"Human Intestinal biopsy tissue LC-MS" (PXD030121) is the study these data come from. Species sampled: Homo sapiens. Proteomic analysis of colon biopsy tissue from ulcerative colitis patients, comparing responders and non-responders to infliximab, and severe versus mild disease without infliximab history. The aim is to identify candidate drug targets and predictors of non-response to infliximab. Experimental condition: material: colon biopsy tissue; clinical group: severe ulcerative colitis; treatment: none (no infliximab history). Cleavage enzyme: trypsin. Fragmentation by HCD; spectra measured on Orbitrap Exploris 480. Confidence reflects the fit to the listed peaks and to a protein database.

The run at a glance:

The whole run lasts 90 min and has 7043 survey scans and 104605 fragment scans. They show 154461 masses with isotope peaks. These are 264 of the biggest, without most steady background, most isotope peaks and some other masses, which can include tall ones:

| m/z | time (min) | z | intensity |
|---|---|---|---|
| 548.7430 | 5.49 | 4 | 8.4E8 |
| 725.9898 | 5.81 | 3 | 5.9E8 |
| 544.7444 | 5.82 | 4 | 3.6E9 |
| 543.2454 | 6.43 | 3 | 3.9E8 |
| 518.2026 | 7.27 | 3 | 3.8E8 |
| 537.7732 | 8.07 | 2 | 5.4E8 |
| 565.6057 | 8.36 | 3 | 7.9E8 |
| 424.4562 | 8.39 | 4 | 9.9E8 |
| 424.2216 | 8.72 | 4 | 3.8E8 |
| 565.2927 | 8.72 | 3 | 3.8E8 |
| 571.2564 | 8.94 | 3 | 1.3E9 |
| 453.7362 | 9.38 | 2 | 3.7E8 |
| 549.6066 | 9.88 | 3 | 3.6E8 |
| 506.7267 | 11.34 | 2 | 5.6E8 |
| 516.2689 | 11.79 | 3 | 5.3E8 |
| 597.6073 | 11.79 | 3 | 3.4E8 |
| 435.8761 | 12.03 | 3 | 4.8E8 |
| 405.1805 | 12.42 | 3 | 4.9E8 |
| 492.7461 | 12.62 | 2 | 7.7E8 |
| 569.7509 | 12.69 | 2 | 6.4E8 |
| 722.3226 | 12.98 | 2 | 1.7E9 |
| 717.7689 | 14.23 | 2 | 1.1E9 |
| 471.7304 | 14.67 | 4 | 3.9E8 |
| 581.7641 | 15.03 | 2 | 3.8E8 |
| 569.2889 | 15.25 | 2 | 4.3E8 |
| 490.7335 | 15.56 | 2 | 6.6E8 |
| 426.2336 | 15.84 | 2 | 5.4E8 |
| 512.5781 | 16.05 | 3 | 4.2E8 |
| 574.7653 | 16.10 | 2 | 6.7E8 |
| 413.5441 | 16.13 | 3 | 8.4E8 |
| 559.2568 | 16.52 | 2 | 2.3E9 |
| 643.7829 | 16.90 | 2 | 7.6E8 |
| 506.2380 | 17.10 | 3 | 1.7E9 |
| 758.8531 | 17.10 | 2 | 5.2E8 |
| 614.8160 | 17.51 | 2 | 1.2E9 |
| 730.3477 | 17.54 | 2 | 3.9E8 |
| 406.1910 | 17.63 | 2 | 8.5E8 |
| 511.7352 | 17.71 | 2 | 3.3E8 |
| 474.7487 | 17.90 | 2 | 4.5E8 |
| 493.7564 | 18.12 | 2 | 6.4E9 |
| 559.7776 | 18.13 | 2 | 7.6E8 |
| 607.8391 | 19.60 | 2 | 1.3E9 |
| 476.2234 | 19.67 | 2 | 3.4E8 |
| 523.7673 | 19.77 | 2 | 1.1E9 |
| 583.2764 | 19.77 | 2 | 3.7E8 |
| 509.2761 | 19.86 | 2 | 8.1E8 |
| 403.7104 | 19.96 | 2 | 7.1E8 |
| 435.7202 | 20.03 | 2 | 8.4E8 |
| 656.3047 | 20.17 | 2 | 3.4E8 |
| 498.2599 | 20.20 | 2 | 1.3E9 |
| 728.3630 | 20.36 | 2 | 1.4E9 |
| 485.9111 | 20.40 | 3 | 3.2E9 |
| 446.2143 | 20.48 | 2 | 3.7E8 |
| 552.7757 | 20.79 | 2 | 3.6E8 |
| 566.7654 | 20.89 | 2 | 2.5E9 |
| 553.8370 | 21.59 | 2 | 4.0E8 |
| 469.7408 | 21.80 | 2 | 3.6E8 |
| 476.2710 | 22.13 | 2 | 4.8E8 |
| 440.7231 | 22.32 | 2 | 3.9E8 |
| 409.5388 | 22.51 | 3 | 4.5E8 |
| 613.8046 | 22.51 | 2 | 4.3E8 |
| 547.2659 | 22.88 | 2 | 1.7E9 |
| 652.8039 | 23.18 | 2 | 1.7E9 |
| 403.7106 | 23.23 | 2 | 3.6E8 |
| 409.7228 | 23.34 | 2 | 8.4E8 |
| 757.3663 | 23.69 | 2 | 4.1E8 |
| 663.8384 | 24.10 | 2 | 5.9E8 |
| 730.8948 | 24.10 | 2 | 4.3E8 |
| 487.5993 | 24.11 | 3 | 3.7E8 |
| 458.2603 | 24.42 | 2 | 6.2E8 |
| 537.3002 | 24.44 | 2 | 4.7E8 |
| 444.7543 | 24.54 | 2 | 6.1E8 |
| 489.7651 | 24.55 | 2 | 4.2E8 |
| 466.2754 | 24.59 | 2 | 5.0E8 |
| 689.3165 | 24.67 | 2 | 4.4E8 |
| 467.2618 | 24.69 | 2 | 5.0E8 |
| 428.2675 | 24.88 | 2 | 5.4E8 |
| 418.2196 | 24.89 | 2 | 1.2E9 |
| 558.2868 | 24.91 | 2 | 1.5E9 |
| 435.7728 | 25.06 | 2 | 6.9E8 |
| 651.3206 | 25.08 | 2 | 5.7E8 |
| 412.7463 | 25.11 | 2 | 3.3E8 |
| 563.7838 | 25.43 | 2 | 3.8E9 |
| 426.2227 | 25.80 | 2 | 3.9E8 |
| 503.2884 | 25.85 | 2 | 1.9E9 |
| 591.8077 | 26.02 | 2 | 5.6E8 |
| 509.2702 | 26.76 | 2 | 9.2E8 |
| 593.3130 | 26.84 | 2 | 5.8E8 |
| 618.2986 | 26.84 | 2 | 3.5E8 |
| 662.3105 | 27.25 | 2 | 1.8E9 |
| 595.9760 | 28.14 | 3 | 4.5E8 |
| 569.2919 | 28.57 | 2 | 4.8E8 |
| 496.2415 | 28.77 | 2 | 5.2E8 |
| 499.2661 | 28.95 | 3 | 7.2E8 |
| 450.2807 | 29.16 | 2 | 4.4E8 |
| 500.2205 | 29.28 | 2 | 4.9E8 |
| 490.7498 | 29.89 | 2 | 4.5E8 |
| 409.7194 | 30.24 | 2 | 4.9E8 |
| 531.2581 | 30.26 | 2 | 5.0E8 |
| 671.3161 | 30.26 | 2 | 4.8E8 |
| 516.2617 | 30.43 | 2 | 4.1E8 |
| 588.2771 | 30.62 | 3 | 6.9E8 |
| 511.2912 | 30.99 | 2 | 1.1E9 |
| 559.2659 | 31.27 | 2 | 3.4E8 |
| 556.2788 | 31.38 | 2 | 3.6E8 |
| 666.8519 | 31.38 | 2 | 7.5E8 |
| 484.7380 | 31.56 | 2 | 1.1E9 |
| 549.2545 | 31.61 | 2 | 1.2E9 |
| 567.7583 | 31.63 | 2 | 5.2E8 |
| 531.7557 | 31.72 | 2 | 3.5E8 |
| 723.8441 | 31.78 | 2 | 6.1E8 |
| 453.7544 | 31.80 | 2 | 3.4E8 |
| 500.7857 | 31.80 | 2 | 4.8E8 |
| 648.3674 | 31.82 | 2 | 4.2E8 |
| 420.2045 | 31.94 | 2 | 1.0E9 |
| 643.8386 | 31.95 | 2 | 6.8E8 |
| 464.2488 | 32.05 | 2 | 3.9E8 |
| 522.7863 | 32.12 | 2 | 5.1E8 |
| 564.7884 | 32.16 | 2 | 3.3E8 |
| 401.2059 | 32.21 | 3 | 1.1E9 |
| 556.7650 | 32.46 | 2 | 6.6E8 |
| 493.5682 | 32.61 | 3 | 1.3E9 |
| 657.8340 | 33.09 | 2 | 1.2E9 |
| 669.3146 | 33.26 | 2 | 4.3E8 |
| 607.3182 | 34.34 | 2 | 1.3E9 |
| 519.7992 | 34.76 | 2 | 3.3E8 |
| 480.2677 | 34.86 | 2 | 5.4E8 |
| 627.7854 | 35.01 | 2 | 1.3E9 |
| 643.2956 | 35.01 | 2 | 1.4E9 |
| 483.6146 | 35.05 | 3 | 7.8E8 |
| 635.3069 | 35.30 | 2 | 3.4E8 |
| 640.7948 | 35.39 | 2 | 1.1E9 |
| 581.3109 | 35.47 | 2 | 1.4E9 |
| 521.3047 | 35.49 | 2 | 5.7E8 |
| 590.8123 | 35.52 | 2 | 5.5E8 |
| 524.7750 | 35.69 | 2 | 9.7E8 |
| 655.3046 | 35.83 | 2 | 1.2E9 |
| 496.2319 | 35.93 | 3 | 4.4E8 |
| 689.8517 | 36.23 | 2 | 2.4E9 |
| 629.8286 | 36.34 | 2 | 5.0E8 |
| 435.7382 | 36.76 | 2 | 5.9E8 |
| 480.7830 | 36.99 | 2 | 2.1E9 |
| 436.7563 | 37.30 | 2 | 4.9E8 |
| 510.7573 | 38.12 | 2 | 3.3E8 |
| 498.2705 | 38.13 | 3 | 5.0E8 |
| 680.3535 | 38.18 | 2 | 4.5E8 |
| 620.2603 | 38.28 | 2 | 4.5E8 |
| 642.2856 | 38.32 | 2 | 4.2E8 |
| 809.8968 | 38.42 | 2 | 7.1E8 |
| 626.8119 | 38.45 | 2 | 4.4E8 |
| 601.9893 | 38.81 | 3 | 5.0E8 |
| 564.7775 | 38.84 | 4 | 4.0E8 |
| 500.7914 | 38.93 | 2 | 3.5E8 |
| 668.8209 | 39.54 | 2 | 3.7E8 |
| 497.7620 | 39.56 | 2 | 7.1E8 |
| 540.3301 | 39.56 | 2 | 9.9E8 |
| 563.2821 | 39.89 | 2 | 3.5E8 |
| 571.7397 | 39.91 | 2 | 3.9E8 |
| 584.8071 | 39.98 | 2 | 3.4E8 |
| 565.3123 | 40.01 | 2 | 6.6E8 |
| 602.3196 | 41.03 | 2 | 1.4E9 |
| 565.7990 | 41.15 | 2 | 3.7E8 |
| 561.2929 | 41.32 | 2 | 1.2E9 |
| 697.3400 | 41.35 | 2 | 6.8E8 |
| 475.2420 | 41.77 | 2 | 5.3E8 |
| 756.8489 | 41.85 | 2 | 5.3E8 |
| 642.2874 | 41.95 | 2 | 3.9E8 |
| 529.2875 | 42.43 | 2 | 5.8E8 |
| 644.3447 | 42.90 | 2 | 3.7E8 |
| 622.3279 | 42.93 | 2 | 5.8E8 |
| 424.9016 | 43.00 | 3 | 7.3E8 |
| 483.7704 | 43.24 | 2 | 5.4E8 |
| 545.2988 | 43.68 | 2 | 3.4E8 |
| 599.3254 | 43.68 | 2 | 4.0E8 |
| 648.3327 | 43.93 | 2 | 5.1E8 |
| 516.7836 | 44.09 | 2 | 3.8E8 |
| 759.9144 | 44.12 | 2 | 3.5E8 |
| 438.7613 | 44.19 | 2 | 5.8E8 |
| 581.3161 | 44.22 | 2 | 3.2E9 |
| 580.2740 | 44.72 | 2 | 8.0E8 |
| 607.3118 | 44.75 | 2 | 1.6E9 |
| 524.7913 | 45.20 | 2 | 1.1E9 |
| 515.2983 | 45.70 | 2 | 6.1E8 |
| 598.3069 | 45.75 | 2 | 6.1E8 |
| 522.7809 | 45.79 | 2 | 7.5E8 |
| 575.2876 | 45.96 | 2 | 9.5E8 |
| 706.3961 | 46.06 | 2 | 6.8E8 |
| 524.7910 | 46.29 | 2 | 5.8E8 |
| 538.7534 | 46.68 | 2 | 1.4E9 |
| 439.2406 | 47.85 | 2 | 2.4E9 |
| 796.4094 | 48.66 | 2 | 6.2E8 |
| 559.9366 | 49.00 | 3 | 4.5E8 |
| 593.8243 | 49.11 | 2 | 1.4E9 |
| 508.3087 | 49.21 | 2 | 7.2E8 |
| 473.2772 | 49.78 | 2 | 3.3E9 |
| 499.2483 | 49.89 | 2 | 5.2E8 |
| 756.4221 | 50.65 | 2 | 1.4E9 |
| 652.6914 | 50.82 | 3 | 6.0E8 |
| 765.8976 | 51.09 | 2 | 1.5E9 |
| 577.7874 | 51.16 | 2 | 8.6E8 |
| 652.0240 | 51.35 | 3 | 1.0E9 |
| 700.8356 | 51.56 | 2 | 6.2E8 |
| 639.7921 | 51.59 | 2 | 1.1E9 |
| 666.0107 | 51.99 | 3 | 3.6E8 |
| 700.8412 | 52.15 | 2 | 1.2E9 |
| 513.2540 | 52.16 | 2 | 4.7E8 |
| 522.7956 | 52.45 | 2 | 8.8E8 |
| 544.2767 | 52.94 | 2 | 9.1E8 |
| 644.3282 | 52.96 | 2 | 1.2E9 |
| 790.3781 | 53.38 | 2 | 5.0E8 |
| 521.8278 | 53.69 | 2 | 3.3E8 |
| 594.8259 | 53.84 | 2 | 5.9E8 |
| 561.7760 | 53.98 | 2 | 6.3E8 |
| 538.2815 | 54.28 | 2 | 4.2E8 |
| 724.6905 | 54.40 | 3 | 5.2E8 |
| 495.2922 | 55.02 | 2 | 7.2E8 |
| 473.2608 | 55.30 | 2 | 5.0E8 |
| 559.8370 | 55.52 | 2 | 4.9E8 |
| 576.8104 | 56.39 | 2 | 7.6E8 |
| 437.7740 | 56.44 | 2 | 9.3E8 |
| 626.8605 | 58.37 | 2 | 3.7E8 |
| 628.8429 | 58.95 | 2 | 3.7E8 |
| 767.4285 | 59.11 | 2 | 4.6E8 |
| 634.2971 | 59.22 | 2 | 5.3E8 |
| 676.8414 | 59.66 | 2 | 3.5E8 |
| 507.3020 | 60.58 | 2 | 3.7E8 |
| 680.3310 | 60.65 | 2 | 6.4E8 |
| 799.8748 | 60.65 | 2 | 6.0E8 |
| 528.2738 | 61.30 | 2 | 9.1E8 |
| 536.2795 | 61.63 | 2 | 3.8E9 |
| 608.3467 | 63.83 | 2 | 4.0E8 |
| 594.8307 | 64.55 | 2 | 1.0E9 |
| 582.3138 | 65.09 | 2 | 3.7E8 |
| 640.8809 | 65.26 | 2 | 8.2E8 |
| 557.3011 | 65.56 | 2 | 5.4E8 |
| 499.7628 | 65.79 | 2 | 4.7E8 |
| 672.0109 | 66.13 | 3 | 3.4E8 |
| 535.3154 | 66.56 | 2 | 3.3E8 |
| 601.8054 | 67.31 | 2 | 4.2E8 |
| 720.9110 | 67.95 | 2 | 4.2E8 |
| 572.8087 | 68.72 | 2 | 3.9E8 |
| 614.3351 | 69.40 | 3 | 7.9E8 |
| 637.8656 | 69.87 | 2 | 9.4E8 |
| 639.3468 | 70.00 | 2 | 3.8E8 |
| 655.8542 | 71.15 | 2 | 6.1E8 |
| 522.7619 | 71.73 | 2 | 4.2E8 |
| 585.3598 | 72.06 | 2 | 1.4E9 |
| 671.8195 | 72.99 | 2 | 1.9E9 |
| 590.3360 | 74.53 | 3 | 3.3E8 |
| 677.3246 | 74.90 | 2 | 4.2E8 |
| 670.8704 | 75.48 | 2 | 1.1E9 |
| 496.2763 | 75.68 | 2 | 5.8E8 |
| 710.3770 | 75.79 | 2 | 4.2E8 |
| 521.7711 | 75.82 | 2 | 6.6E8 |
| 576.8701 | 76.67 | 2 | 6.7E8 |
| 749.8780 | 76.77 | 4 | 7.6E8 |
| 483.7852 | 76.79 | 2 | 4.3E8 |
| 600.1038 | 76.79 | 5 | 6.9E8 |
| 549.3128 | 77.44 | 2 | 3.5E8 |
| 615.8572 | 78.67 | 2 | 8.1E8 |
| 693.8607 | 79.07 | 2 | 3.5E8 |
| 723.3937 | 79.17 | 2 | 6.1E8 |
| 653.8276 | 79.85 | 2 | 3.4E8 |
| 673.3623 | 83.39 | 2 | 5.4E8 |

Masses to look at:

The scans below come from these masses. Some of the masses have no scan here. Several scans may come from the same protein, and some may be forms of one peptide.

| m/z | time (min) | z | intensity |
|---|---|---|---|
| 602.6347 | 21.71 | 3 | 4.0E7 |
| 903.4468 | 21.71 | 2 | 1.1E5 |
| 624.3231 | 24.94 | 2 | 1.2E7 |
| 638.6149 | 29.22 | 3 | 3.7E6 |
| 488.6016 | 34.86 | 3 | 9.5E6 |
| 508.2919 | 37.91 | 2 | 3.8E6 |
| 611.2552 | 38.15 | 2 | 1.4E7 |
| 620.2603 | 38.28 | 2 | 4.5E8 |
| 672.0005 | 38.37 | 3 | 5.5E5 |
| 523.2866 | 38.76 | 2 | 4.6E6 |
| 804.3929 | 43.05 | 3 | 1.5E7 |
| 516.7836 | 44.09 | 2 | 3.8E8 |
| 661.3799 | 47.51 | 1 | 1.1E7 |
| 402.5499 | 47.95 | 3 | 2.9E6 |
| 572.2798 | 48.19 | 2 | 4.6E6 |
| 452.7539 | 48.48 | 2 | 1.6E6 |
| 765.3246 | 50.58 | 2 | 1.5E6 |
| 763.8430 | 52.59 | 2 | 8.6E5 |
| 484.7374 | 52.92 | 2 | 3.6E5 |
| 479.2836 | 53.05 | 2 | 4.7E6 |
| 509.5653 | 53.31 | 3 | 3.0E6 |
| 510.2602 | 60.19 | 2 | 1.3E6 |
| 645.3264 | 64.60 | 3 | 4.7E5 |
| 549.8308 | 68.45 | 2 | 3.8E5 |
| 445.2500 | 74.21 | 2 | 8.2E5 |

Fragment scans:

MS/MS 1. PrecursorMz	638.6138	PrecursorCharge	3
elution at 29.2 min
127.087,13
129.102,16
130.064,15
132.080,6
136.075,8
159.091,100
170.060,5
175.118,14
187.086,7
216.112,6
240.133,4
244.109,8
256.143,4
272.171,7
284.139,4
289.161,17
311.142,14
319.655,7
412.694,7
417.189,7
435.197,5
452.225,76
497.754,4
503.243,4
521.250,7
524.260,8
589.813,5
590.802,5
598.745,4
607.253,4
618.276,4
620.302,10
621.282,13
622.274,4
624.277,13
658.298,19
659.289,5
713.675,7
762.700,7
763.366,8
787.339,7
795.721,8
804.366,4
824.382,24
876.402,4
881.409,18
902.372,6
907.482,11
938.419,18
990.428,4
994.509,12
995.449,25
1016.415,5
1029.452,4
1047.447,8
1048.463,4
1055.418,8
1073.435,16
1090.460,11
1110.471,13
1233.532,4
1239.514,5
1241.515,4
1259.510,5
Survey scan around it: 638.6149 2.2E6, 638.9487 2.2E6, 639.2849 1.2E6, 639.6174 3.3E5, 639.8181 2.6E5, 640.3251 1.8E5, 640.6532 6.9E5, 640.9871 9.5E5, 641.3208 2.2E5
Explained peaks:
- y1 +R, 175.118
- y2 +N, 289.161
- y3 +Y, 452.225
- y4^2 +W, 319.655
- y5 +W, 824.382
- y5^2, 412.694
- y6 +G, 881.409
- y7 +G, 938.419
- y8 +G, 995.449
- y9 +D, 1110.471
- y10 +E, 1239.514
- b3 +KQC[Carbamidomethyl], 417.189
- b6 +SK[Carbamyl]E, 804.366
- b10, 1090.460
- y3-NH3, 435.197
- y4-NH3, 621.282
- y4-NH3^2, 311.142
- b2-NH3, 240.133
- b5-NH3, 658.298
- b6-NH3, 787.339
- b7-NH3, 902.372
- b9-NH3, 1016.415
- b10-NH3, 1073.435
- b11-NH3, 1259.510
- internal-GW-CO, 216.112
- internal-GW, 244.109
- immonium Y, 136.075
- immonium W, 159.091
Possible peptides:
#1 KQC[Carbamidomethyl]SK[Carbamyl]EDGGGWWYNR - 90%

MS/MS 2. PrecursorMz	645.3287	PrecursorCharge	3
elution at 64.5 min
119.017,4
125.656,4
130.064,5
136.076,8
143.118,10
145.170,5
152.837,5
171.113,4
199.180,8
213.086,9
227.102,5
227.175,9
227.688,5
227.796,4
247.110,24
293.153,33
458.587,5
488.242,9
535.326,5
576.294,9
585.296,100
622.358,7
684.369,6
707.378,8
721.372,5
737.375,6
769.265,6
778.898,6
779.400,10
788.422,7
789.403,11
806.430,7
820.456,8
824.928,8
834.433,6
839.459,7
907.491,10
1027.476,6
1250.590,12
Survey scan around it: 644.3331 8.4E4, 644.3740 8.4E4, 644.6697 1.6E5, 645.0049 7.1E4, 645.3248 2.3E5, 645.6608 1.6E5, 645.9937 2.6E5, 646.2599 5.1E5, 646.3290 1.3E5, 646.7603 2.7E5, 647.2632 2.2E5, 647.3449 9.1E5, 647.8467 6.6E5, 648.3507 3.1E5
Explained peaks:
- y4, 488.242
- y5 +P, 585.296
- y5^2, 293.153
- y6 +V, 684.369
- y9 +PDM, 1027.476
- y15^2, 824.928
- b2 +GI, 171.113
- b7, 707.378
- b8 +L, 820.456
- b9 +S, 907.491
- b12 +PDM, 1250.590
- a2, 143.118
- internal-DP, 213.086
- internal-PPQVL, 535.326
- internal-PPQVLS, 622.358
Possible peptides:
#1 GIDPPQVLSPDMVPPSER - 90%

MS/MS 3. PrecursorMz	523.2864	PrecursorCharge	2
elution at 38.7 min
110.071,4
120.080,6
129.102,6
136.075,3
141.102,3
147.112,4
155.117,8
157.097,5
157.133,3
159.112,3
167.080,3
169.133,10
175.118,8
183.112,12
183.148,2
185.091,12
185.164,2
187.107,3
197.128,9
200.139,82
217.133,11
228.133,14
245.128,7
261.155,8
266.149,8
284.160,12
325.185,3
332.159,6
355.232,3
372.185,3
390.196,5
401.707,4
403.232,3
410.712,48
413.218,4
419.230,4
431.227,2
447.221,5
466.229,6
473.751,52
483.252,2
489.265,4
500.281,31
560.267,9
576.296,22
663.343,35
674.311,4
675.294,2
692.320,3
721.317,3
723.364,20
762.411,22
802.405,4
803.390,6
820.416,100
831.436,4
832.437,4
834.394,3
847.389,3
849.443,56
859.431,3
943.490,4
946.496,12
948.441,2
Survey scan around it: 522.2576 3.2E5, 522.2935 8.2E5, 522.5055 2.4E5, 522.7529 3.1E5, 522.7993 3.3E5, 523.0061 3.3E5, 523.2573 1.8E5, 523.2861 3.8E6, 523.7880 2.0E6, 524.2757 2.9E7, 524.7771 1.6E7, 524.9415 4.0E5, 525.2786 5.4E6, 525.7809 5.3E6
Explained peaks:
- y1 +R, 175.118
- y3 +LD, 403.232
- y4 +P, 500.281
- y5 +Y, 663.343
- y6 +V, 762.411
- y7 +S, 849.443
- y8 +P, 946.496
- y8^2, 473.751
- b2 +VP, 197.128
- b3 +S, 284.160
- y4-NH3, 483.252
- y7-H2O, 831.436
- b3-H2O, 266.149
- a2, 169.133
- internal-PSVY, 447.221
- immonium Y, 136.075
- y7-H2O M+1, 832.437
Possible peptides:
#1 VPSVYPLDR - 99%

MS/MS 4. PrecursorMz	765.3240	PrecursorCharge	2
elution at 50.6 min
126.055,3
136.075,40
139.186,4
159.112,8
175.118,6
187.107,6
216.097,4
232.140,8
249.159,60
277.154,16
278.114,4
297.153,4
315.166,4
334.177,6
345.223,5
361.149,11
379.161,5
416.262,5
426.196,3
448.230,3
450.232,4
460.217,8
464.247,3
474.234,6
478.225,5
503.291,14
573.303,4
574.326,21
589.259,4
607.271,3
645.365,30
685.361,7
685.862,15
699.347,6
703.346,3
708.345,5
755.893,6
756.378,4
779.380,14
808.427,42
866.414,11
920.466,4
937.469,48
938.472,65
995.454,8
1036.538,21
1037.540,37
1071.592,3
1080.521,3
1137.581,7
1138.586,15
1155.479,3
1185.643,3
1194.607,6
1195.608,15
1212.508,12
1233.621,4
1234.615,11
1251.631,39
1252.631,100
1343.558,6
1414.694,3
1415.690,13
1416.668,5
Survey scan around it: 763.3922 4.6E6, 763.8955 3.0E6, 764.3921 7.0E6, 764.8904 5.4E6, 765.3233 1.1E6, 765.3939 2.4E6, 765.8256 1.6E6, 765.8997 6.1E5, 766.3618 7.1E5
Explained peaks:
- y1 +R, 175.118
- y3 +SW, 448.230
- y6 +PSF, 779.380
- y7 +S, 866.414
- y8 +E, 995.454
- y9 +C[Carbamidomethyl], 1155.479
- y10 +G, 1212.508
- y11 +M, 1343.558
- b2 +SV, 187.107
- a2, 159.112
Possible peptides:
#1 SVMGC[Carbamidomethyl]ESPSFSWR - 90%

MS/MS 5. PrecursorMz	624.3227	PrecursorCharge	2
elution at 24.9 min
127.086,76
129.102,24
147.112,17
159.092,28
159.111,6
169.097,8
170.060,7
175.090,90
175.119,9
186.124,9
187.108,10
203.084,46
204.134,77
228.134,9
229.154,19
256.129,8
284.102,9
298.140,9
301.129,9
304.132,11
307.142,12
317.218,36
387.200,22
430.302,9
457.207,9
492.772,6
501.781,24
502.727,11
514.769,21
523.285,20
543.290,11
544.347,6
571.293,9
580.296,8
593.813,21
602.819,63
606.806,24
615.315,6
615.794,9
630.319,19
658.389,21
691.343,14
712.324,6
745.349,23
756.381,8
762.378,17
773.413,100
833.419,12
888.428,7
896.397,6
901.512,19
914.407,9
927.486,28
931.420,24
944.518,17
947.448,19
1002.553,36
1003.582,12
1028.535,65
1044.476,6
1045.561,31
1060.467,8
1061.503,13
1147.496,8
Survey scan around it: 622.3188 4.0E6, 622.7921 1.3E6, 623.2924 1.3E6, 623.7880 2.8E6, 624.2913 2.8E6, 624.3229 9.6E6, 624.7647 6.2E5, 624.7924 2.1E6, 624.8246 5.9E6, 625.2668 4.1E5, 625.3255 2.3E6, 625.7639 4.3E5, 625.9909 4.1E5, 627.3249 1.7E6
Explained peaks:
- y1 +K, 147.112
- y2 +G, 204.134
- y3 +L, 317.218
- y4 +L, 430.302
- y5 +N, 544.347
- y6 +N, 658.389
- y7 +D, 773.413
- y8 +K[Carbamyl], 944.518
- y9 +T, 1045.561
- y9^2, 523.285
- b2 +AM, 203.084
- b3 +T, 304.132
- b8, 931.420
- y1-H2O, 129.102
- y2-H2O, 186.124
- y2-NH3, 187.108
- y7-NH3, 756.381
- y8-NH3, 927.486
- y9-NH3, 1028.535
- y9-NH3^2, 514.769
- y10-NH3^2, 580.296
- b8-NH3, 914.407
- a2, 175.090
- prec-H2O^2, 615.315
- internal-NL, 228.134
Possible peptides:
#1 AMTK[Carbamyl]DNNLLGK - 90%

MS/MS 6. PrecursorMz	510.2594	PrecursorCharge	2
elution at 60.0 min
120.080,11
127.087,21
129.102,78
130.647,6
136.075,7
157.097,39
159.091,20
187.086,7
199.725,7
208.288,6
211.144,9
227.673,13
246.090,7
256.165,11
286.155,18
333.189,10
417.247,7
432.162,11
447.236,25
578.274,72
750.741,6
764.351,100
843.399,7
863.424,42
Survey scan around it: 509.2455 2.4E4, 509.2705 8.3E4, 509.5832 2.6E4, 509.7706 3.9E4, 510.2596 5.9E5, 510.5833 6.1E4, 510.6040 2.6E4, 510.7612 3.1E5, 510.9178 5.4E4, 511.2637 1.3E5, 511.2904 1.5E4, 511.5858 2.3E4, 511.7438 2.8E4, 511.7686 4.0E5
Explained peaks:
- y2 +WK, 333.189
- y3 +N, 447.236
- y4 +M, 578.274
- y5 +W, 764.351
- y6 +V, 863.424
- b2 +GV, 157.097
- b3 +V, 256.165
- a2, 129.102
- internal-MN, 246.090
- internal-VW, 286.155
- immonium W, 159.091
Possible peptides:
#1 GVVWMNWK - 99%

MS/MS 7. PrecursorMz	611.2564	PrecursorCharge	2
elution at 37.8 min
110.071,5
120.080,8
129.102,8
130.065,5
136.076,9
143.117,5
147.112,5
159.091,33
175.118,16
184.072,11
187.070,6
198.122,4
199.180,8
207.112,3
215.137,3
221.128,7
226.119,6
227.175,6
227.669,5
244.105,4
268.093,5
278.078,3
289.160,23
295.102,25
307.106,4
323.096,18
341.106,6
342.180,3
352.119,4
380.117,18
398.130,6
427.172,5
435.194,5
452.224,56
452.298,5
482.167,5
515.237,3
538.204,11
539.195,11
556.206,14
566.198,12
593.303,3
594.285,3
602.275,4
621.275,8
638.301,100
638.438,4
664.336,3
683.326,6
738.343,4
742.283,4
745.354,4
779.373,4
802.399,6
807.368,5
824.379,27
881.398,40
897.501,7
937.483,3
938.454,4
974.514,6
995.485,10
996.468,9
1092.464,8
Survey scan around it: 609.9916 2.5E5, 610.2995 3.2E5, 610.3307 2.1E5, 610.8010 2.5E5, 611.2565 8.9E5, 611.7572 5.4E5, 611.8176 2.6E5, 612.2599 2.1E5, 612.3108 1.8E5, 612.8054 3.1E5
Against scan 1, the neutral mass is about 692.32 Da lighter. Shared peaks include that scan's y1, y2, y3, y5 and y6. Shifted by that mass: scan 1's b10 to 398.130 (b5 here).
Explained peaks:
- y1 +R, 175.118
- y2 +N, 289.160
- y3 +Y, 452.224
- y4 +W, 638.301
- y5 +W, 824.379
- y6 +G, 881.398
- y9 +D[Dehydrated]GG, 1092.464
- b4, 341.106
- b5 +G, 398.130
- y3-NH3, 435.194
- y4-NH3, 621.275
- b4-H2O, 323.096
- b5-H2O, 380.117
- b6-H2O, 566.198
- internal-GW, 244.105
- immonium Y, 136.076
- immonium W, 159.091
Possible peptides:
#1 ED[Dehydrated]GGGWWYNR - 75%
#2 E[Dehydrated]DGGGWWYNR - 10%
The peaks do not settle the modification site.

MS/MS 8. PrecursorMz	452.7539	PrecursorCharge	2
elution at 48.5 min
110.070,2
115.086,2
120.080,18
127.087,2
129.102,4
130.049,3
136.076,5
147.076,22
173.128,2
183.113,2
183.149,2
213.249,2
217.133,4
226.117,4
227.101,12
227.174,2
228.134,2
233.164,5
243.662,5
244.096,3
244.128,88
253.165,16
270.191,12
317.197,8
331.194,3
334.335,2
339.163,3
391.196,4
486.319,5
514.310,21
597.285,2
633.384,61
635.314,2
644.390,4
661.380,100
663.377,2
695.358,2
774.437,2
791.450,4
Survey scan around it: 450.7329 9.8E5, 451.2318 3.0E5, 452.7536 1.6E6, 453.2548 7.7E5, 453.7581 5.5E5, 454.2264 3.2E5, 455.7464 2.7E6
Explained peaks:
- y1 +Q, 147.076
- y2 +P, 244.128
- y3 +F, 391.196
- y5 +PF, 635.314
- b2 +IR, 270.191
- b4 +PF, 514.310
- b5 +F, 661.380
- b5^2, 331.194
- y1-NH3, 130.049
- y2-H2O, 226.117
- y2-NH3, 227.101
- b2-NH3, 253.165
- a4, 486.319
- a5, 633.384
- immonium F, 120.080
Possible peptides:
#1 IRPFFPQ - 95%

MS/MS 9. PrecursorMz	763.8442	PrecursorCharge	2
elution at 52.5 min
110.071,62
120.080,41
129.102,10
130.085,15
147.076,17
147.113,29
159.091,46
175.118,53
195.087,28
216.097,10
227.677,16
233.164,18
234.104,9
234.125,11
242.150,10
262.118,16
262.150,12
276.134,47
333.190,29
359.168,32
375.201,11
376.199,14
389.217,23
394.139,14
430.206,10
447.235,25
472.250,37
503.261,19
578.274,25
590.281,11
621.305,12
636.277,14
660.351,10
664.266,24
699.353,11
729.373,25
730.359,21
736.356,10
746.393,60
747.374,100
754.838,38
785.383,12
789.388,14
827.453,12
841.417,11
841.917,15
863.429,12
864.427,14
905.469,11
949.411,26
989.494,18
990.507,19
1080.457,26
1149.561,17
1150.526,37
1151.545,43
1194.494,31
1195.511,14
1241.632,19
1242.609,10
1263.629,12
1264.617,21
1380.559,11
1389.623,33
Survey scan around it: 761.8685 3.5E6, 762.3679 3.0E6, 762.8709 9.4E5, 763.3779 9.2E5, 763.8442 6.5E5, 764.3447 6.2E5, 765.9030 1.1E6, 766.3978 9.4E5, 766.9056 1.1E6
Explained peaks:
- y1 +K, 147.113
- y2 +W, 333.190
- y3 +N, 447.235
- y4 +M, 578.274
- y6 +VW, 863.429
- y12, 1389.623
- b2 +HG, 195.087
- b7, 664.266
- b9 +VW, 949.411
- b10 +M, 1080.457
- b11 +N, 1194.494
- b12 +W, 1380.559
- y1-H2O, 129.102
- y1-NH3, 130.085
- y3-NH3, 430.206
- prec-H2O^2, 754.838
- immonium H, 110.071
- immonium W, 159.091
Possible peptides:
#1 HGT[Dehydrated]DDGVVWMNWK - 35%
#2 HGTDD[Dehydrated]GVVWMNWK - 30%
#3 HGTD[Dehydrated]DGVVWMNWK - 25%
The peaks do not settle the modification site.

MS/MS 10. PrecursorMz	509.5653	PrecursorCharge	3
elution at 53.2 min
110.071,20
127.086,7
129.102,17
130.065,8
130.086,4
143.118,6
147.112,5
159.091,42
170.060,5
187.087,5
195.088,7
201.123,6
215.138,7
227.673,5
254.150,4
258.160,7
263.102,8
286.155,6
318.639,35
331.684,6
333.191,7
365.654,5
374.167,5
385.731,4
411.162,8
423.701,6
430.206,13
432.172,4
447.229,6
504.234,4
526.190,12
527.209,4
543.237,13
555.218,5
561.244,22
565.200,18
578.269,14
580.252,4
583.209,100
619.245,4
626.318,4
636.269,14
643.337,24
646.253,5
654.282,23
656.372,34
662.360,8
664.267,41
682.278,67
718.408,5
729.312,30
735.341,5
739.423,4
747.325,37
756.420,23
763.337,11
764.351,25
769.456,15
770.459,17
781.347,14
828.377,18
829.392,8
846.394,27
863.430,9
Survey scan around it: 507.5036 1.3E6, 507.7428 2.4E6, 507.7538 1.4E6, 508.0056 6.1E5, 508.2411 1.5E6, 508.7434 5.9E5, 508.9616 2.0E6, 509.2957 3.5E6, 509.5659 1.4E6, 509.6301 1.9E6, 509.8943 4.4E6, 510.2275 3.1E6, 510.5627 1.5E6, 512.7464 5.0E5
Explained peaks: none
Possible peptides: none found

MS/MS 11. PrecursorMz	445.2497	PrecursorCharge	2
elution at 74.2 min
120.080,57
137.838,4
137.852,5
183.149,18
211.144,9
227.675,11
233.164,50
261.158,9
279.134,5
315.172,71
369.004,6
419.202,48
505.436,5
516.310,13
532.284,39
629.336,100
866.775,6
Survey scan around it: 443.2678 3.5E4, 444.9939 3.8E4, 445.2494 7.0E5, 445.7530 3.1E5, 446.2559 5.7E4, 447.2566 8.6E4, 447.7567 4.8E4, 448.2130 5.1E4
Explained peaks:
- b2 +FL, 261.158
- b5 +DPR, 629.336
- b5^2, 315.172
- a2, 233.164
- immonium F, 120.080
Possible peptides:
#1 FLDPRNK - 30%

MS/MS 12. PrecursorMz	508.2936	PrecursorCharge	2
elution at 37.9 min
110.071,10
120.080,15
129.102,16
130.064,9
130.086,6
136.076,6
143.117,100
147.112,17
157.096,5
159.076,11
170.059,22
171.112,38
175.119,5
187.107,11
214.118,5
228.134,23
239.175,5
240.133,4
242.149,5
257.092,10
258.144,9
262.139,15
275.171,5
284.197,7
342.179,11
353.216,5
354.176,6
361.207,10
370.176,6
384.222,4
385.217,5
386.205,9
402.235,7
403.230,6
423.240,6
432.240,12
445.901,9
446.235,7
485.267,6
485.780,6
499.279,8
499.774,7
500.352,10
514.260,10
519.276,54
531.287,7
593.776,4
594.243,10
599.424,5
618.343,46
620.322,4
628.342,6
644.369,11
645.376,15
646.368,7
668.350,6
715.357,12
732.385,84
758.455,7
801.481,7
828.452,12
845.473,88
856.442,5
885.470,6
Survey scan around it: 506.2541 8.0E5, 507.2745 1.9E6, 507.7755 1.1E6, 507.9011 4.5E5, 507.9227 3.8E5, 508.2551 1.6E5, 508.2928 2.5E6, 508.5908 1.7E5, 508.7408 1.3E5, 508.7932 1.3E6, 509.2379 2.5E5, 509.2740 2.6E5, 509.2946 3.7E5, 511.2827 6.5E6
Explained peaks:
- y1 +K, 147.112
- y2 +D, 262.139
- y3 +V, 361.207
- y4 +A, 432.240
- y5 +S, 519.276
- y6 +V, 618.343
- y7 +N, 732.385
- y8 +L, 845.473
- y8^2, 423.240
- b2 +GI, 171.112
- b3 +L, 284.197
- y1-H2O, 129.102
- y1-NH3, 130.086
- y7-NH3, 715.357
- a2, 143.117
- prec-NH3^2, 499.774
- internal-SA, 159.076
- internal-VS, 187.107
- internal-NV, 214.118
- internal-LN, 228.134
- internal-VSA-H2O, 240.133
- internal-VSA, 258.144
Possible peptides:
#1 GILNVSAVDK - 99%

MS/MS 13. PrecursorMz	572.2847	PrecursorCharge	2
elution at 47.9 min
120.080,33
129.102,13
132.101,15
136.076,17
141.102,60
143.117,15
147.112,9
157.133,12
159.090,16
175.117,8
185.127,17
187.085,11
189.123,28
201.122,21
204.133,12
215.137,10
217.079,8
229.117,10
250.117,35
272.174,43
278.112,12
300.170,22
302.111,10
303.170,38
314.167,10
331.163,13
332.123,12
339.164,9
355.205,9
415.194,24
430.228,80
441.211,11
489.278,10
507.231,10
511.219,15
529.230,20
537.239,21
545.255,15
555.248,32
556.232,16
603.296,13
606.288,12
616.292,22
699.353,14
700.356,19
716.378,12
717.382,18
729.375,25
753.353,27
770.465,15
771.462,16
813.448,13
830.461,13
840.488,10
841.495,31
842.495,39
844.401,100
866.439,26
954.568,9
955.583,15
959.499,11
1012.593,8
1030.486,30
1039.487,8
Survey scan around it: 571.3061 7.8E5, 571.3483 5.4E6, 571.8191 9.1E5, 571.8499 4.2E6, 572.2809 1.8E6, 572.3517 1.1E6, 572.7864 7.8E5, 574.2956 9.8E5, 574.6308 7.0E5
Explained peaks:
- y1 +K, 147.112
- y2 +G, 204.133
- y4 +PE, 430.228
- y5 +D, 545.255
- y6 +A, 616.292
- y7 +L, 729.375
- y8 +D, 844.401
- y9 +W, 1030.486
- b2 +IW, 300.170
- b3 +D, 415.194
- y1-H2O, 129.102
- y9-NH3^2, 507.231
- a2, 272.174
- immonium W, 159.090
Possible peptides:
#1 IWDLADPEGK - 99%

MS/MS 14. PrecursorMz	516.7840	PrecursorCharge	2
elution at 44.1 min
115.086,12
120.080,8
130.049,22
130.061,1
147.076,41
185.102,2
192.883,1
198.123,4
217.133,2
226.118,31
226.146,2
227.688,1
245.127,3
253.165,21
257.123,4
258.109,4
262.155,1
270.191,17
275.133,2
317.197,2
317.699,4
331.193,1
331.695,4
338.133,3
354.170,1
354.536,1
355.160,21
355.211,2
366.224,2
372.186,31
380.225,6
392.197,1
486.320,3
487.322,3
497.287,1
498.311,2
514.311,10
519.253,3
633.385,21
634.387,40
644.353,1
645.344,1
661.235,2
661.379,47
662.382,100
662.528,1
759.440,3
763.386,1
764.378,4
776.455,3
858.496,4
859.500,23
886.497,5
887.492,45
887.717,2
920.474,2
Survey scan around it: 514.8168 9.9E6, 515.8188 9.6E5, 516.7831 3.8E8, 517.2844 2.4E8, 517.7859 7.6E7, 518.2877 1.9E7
Compared with scan 8, the neutral mass is about 128.06 Da heavier. The peaks in common include scan 8's b2, b4, b5, b5^2 and y1. Moved by the same mass: scan 8's y2 to 372.186 (y3 here), y3 to 519.253 (y4 here).
Explained peaks:
- y1 +Q, 147.076
- y2 +Q, 275.133
- y3 +P, 372.186
- y4 +F, 519.253
- b2 +IR, 270.191
- b4 +PF, 514.311
- b5 +F, 661.379
- b5^2, 331.193
- b7 +PQ, 886.497
- y1-NH3, 130.049
- y2-H2O, 257.123
- y2-NH3, 258.109
- y3-NH3, 355.160
- b2-NH3, 253.165
- b4-NH3, 497.287
- b5-NH3, 644.353
- a4, 486.320
- a5, 633.385
- a7, 858.496
- internal-PQ-CO, 198.123
- internal-PF-CO, 217.133
- internal-PQ, 226.118
- internal-PF, 245.127
- internal-PFF, 392.197
- immonium F, 120.080
Possible peptides:
#1 IRPFFPQQ - 99%

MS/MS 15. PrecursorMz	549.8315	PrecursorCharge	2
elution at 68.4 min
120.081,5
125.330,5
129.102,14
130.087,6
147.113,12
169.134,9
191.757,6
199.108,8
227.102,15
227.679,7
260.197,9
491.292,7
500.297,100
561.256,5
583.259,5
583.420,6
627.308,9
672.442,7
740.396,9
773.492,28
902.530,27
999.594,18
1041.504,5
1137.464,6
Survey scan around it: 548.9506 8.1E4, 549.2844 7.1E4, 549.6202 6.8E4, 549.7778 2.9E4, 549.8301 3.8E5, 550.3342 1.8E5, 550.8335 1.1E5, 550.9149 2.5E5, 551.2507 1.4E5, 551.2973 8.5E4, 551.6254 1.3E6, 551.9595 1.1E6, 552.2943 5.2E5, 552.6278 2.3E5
Explained peaks:
- y1 +K, 147.113
- y2 +L, 260.197
- y5 +WII, 672.442
- y6 +T, 773.492
- y7 +E, 902.530
- y8 +P, 999.594
- y8^2, 500.297
- y1-H2O, 129.102
- y1-NH3, 130.087
- y8-H2O^2, 491.292
- a2, 169.134
- internal-PE-CO, 199.108
- internal-PE, 227.102
- internal-PETWII, 740.396
Possible peptides:
#1 VPETWIILK - 99%

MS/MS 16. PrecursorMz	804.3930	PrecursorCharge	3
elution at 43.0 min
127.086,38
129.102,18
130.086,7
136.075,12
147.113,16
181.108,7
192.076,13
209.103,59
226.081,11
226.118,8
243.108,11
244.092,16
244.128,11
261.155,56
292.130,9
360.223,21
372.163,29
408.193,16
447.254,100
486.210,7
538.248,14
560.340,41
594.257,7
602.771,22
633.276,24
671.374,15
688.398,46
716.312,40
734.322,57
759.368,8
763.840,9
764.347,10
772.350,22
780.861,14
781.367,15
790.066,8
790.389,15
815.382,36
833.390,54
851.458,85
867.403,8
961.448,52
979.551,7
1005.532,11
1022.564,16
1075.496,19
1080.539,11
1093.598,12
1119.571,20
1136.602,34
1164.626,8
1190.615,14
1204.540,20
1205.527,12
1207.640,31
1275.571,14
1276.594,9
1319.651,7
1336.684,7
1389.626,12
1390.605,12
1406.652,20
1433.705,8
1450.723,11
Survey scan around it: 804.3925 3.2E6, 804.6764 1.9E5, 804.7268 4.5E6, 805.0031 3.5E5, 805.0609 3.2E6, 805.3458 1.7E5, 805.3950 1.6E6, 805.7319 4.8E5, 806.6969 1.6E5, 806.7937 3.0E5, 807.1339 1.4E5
Explained peaks:
- y1 +K, 147.113
- y2 +N, 261.155
- y3 +V, 360.223
- y4 +S, 447.254
- y5 +I, 560.340
- y6 +Q, 688.398
- y7 +Y, 851.458
- y8 +K[Carbamyl], 1022.564
- y9 +N, 1136.602
- y10 +A, 1207.640
- y11 +E, 1336.684
- y12 +N, 1450.723
- b2 +AH, 209.103
- b3 +Y, 372.163
- b5 +GG, 486.210
- b6 +F, 633.276
- b7 +T, 734.322
- b8 +V, 833.390
- b9 +Q, 961.448
- b10 +N, 1075.496
- b10^2, 538.248
- b11 +E, 1204.540
- b11^2, 602.771
- b12 +A, 1275.571
- b13 +N, 1389.626
- b14^2 +K[Carbamyl], 780.861
- y1-H2O, 129.102
- y1-NH3, 130.086
- y2-NH3, 244.128
- y6-NH3, 671.374
- y8-NH3, 1005.532
- y9-NH3, 1119.571
- y10-NH3, 1190.615
- y11-NH3, 1319.651
- y12-NH3, 1433.705
- b7-H2O, 716.312
- b8-H2O, 815.382
- b8-H2O^2, 408.193
- b11-NH3^2, 594.257
- b14-NH3^2, 772.350
- a2, 181.108
- internal-NE-H2O, 226.081
- internal-QN, 243.108
- internal-NE, 244.092
- internal-YQ, 292.130
- immonium Y, 136.075
- b14^2 M+1, 781.367
Possible peptides:
#1 AHYGGFTVQNEANK[Carbamyl]YQISVNK - 90%

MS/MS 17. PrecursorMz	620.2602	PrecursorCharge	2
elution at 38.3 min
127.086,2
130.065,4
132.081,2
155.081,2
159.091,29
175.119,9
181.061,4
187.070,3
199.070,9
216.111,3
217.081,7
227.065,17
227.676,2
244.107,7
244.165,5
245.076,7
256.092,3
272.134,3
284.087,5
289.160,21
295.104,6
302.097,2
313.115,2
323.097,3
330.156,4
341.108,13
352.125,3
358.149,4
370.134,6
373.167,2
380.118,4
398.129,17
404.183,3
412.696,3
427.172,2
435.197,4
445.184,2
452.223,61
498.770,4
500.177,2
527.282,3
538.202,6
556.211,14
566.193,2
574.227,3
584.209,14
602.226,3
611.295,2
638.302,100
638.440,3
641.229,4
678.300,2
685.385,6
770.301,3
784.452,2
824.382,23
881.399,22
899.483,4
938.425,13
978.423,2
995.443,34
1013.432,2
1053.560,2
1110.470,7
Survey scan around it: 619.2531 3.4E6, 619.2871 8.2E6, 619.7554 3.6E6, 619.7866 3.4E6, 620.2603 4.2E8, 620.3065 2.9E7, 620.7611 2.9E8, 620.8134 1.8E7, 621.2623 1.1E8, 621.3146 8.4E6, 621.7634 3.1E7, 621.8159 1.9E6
Relative to scan 1, the neutral mass is about 674.31 Da lighter. Shared peaks include that scan's y2, y3, y5, y5^2, y6, y7, y8 and y9.
Explained peaks:
- y1 +R, 175.119
- y2 +N, 289.160
- y3 +Y, 452.223
- y4 +W, 638.302
- y5 +W, 824.382
- y5^2, 412.696
- y6 +G, 881.399
- y7 +G, 938.425
- y8 +G, 995.443
- y9 +D, 1110.470
- b2 +ED, 245.076
- b3 +G, 302.097
- y2-NH3, 272.134
- y3-NH3, 435.197
- y5-NH3^2, 404.183
- y8-NH3, 978.423
- b2-H2O, 227.065
- b3-H2O, 284.087
- b4-H2O, 341.108
- b5-H2O, 398.129
- b6-H2O, 584.209
- a2, 217.081
- internal-GW-CO, 216.111
- internal-GW, 244.107
- internal-GGGW, 358.149
- internal-WW, 373.167
- immonium W, 159.091
Possible peptides:
#1 EDGGGWWYNR - 99%

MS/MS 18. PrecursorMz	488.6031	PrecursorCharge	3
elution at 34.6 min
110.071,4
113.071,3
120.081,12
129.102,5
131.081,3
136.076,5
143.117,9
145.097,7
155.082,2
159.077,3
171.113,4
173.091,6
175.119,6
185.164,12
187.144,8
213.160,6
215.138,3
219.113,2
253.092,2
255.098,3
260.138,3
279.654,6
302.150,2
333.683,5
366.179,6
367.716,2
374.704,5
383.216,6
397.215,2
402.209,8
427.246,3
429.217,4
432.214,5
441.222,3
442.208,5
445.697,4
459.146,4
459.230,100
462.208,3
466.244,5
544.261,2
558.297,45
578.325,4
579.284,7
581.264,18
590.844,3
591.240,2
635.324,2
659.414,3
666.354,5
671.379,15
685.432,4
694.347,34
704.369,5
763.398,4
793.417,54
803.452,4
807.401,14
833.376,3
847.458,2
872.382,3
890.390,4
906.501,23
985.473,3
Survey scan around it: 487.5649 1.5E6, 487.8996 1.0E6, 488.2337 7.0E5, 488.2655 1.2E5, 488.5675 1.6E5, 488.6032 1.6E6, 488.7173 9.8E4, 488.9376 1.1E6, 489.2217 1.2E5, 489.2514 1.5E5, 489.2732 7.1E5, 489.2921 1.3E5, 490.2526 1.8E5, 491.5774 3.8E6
Explained peaks:
- y1 +R, 175.119
- y4 +GST[Dehydrated], 402.209
- y5 +G, 459.230
- y6 +V, 558.297
- y6^2, 279.654
- y7 +L, 671.379
- b4, 466.244
- b5 +D, 581.264
- b6 +I, 694.347
- b7 +V, 793.417
- b7^2, 397.215
- b8 +L, 906.501
- y5-H2O, 441.222
- y5-NH3, 442.208
- a6, 666.354
- internal-IV-CO, 185.164
- internal-IV, 213.160
- internal-HD, 253.092
- internal-IHD, 366.179
- immonium H, 110.071
Possible peptides:
#1 SQIHDIVLVGGST[Dehydrated]R - 55%
#2 SQIHDIVLVGGS[Dehydrated]TR - 35%
The peaks do not settle the modification site.

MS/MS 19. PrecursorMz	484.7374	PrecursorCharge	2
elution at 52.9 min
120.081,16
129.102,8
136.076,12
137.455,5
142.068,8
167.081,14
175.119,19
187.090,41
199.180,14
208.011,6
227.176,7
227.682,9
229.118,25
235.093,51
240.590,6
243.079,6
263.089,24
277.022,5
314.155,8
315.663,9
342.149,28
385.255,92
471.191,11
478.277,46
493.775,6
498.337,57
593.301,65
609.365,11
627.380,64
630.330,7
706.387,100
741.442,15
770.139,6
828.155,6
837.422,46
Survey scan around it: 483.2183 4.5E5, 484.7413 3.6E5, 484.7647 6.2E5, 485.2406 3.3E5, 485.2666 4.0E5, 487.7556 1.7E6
Explained peaks:
- y1 +R, 175.119
- y4 +GVF, 478.277
- y5 +D, 593.301
- y6 +I, 706.387
- y7 +M, 837.422
- b2 +MM, 263.089
- a2, 235.093
- internal-ID, 229.118
- immonium F, 120.081
Possible peptides:
#1 MMIDGVFR - 99%

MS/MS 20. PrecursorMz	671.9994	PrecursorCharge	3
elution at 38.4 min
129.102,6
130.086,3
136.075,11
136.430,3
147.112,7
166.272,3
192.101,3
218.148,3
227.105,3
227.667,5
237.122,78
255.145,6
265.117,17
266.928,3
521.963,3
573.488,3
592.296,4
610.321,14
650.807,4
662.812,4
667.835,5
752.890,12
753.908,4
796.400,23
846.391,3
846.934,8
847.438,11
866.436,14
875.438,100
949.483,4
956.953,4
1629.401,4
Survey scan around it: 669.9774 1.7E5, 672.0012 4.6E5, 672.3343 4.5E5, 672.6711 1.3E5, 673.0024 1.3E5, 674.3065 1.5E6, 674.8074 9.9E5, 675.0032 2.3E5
Explained peaks:
- y1 +K, 147.112
- y2 +A, 218.148
- y6, 592.296
- y9 +PLF, 949.483
- y11^2 +NR, 610.321
- y12^2 +D, 667.835
- y14^2 +GL, 752.890
- y15^2 +S, 796.400
- y16^2 +T, 846.934
- y17^2 +G, 875.438
- y18^2 +Y, 956.953
- b2 +TY, 265.117
- y1-H2O, 129.102
- y1-NH3, 130.086
- y17-H2O^2, 866.436
- b16-H2O^2, 846.391
- a2, 237.122
- immonium Y, 136.075
- y16^2 M+1, 847.438
Possible peptides:
#1 TYGTSGLDNRPLFGETSAK - 99%

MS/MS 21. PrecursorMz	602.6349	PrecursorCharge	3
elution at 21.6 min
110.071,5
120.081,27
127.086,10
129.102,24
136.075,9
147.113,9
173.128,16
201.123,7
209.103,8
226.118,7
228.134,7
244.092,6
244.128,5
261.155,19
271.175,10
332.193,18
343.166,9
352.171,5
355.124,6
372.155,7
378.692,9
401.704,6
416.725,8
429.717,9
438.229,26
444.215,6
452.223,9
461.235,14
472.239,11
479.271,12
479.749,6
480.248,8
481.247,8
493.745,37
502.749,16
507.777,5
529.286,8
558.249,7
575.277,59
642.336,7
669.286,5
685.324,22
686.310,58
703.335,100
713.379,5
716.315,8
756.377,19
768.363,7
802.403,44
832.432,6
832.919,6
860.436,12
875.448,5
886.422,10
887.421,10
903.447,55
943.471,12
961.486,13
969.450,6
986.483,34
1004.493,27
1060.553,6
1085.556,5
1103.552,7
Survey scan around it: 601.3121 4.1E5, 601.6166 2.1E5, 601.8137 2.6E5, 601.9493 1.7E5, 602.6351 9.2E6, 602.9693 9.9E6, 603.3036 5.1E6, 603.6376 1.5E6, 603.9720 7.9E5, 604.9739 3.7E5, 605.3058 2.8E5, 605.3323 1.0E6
Explained peaks:
- y1 +K, 147.113
- y2 +N, 261.155
- y3 +A, 332.193
- y4 +E, 461.235
- y5 +N, 575.277
- y6 +Q, 703.335
- y6^2, 352.171
- y7 +V, 802.403
- y7^2, 401.704
- y14^2, 768.363
- b2 +VK[Carbamyl], 271.175
- b4 +AH, 479.271
- b5 +Y, 642.336
- b7 +GG, 756.377
- b7^2, 378.692
- b8 +F, 903.447
- b8^2, 452.223
- b9 +T, 1004.493
- b9^2, 502.749
- b10 +V, 1103.552
- y1-H2O, 129.102
- y2-NH3, 244.128
- y5-NH3, 558.249
- y6-H2O, 685.324
- y6-NH3, 686.310
- y6-H2O^2, 343.166
- b2-H2O^2, 127.086
- b8-NH3, 886.422
- b9-H2O, 986.483
- b9-H2O^2, 493.745
- b10-H2O, 1085.556
- a8, 875.448
- internal-TV-CO, 173.128
- internal-TV, 201.123
- internal-AH, 209.103
- internal-VQ, 228.134
- internal-NE, 244.092
- immonium H, 110.071
- immonium F, 120.081
- immonium Y, 136.075
- b8-NH3 M+1, 887.421
Possible peptides:
#1 VK[Carbamyl]AHYGGFTVQNEANK - 90%

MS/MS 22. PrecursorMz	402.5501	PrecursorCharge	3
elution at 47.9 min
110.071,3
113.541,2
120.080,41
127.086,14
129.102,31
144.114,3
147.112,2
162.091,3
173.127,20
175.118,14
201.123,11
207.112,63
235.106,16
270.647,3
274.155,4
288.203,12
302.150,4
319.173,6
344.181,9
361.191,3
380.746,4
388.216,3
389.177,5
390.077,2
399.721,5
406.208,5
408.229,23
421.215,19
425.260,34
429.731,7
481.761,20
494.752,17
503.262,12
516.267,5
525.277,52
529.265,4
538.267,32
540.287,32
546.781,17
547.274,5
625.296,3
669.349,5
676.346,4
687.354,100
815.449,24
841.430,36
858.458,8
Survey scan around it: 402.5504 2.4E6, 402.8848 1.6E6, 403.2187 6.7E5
Explained peaks:
- y1 +R, 175.118
- y2 +L, 288.203
- y3 +H, 425.260
- y4 +D, 540.287
- y4^2, 270.647
- y5 +F, 687.354
- y5^2, 344.181
- y6 +K[Carbamyl], 858.458
- y6^2, 429.731
- y7^2 +F, 503.262
- y8^2 +S, 546.781
- b2 +IS, 201.123
- b8^2, 516.267
- y5-H2O, 669.349
- y6-NH3, 841.430
- y6-NH3^2, 421.215
- y7-NH3^2, 494.752
- y8-NH3^2, 538.267
- a2, 173.127
- internal-SF-CO, 207.112
- internal-SF, 235.106
- internal-FK[Carbamyl], 319.173
- internal-SFK[Carbamyl], 406.208
- immonium H, 110.071
- immonium F, 120.080
Possible peptides:
#1 ISFK[Carbamyl]FDHLR - 60%
#2 [Carbamyl]-ISFKFDHLR - 25%
The peaks do not settle the modification site.

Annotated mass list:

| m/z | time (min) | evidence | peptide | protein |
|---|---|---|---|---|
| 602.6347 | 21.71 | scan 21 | VK[Carbamyl]AHYGGFTVQNEANK | FGB |
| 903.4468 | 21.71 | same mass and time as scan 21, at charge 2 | VK[Carbamyl]AHYGGFTVQNEANK | FGB |
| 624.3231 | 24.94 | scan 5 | AMTK[Carbamyl]DNNLLGK | HSPA8 (or a close relative) |
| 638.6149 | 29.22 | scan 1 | KQC[Carbamidomethyl]SK[Carbamyl]EDGGGWWYNR | FGB |
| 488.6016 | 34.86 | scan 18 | SQIHDIVLVGGST[Dehydrated]R (site uncertain) | HSPA8 |
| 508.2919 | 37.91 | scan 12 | GILNVSAVDK | HSPA8 |
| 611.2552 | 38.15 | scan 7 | ED[Dehydrated]GGGWWYNR (site uncertain) | FGB |
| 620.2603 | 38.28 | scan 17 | EDGGGWWYNR | FGB |
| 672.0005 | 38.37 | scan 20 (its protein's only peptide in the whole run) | TYGTSGLDNRPLFGETSAK | TMEM243 (rests on one peptide) |
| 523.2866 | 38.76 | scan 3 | VPSVYPLDR | VCAM1 |
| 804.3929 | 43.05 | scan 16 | AHYGGFTVQNEANK[Carbamyl]YQISVNK | FGB |
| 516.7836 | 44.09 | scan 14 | IRPFFPQQ | FGB |
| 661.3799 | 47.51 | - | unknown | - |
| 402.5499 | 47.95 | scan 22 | ISFK[Carbamyl]FDHLR (uncertain) | CAPZA1, if the peptide is right |
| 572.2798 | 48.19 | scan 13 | IWDLADPEGK | EPS15L1 |
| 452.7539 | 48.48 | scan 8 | IRPFFPQ | FGB |
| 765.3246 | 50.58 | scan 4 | SVMGC[Carbamidomethyl]ESPSFSWR | VCAM1 |
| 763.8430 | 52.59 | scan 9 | HGT[Dehydrated]DDGVVWMNWK (site uncertain) | FGB |
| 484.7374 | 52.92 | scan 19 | MMIDGVFR | PHKB |
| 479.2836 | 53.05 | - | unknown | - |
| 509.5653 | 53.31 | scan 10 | unknown | - |
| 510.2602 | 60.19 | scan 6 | GVVWMNWK | FGB |
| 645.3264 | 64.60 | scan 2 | GIDPPQVLSPDMVPPSER | EPS15L1 |
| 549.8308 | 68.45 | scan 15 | VPETWIILK | VCAM1 |
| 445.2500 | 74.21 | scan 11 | FLDPRNK (only a guess) | CAPZA1, if the peptide is right |

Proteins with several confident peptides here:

- Scans 1, 6, 7, 8, 9, 14, 16, 17 and 21: 8 peptides of Fibrinogen beta chain (FGB, P02675). These scans cover residues 352-374, 422-436, 459-471 and 484-491 of its 491 residues.
- Scans 2 and 13: 2 peptides of Epidermal growth factor receptor substrate 15-like 1 (EPS15L1, Q9UBC2). These scans cover residues 56-65 and 347-364 of its 864 residues.
- Scans 3, 4 and 15: 3 peptides of Vascular cell adhesion protein 1 (VCAM1, P19320). These scans cover residues 336-348, 427-435 and 628-636 of its 739 residues.
- Scans 5, 12 and 18: 3 peptides of Heat shock cognate 71 kDa protein (HSPA8, P11142). These scans cover residues 329-342, 448-458 and 484-493 of its 646 residues. 1 of the peptides could also come from a close relative.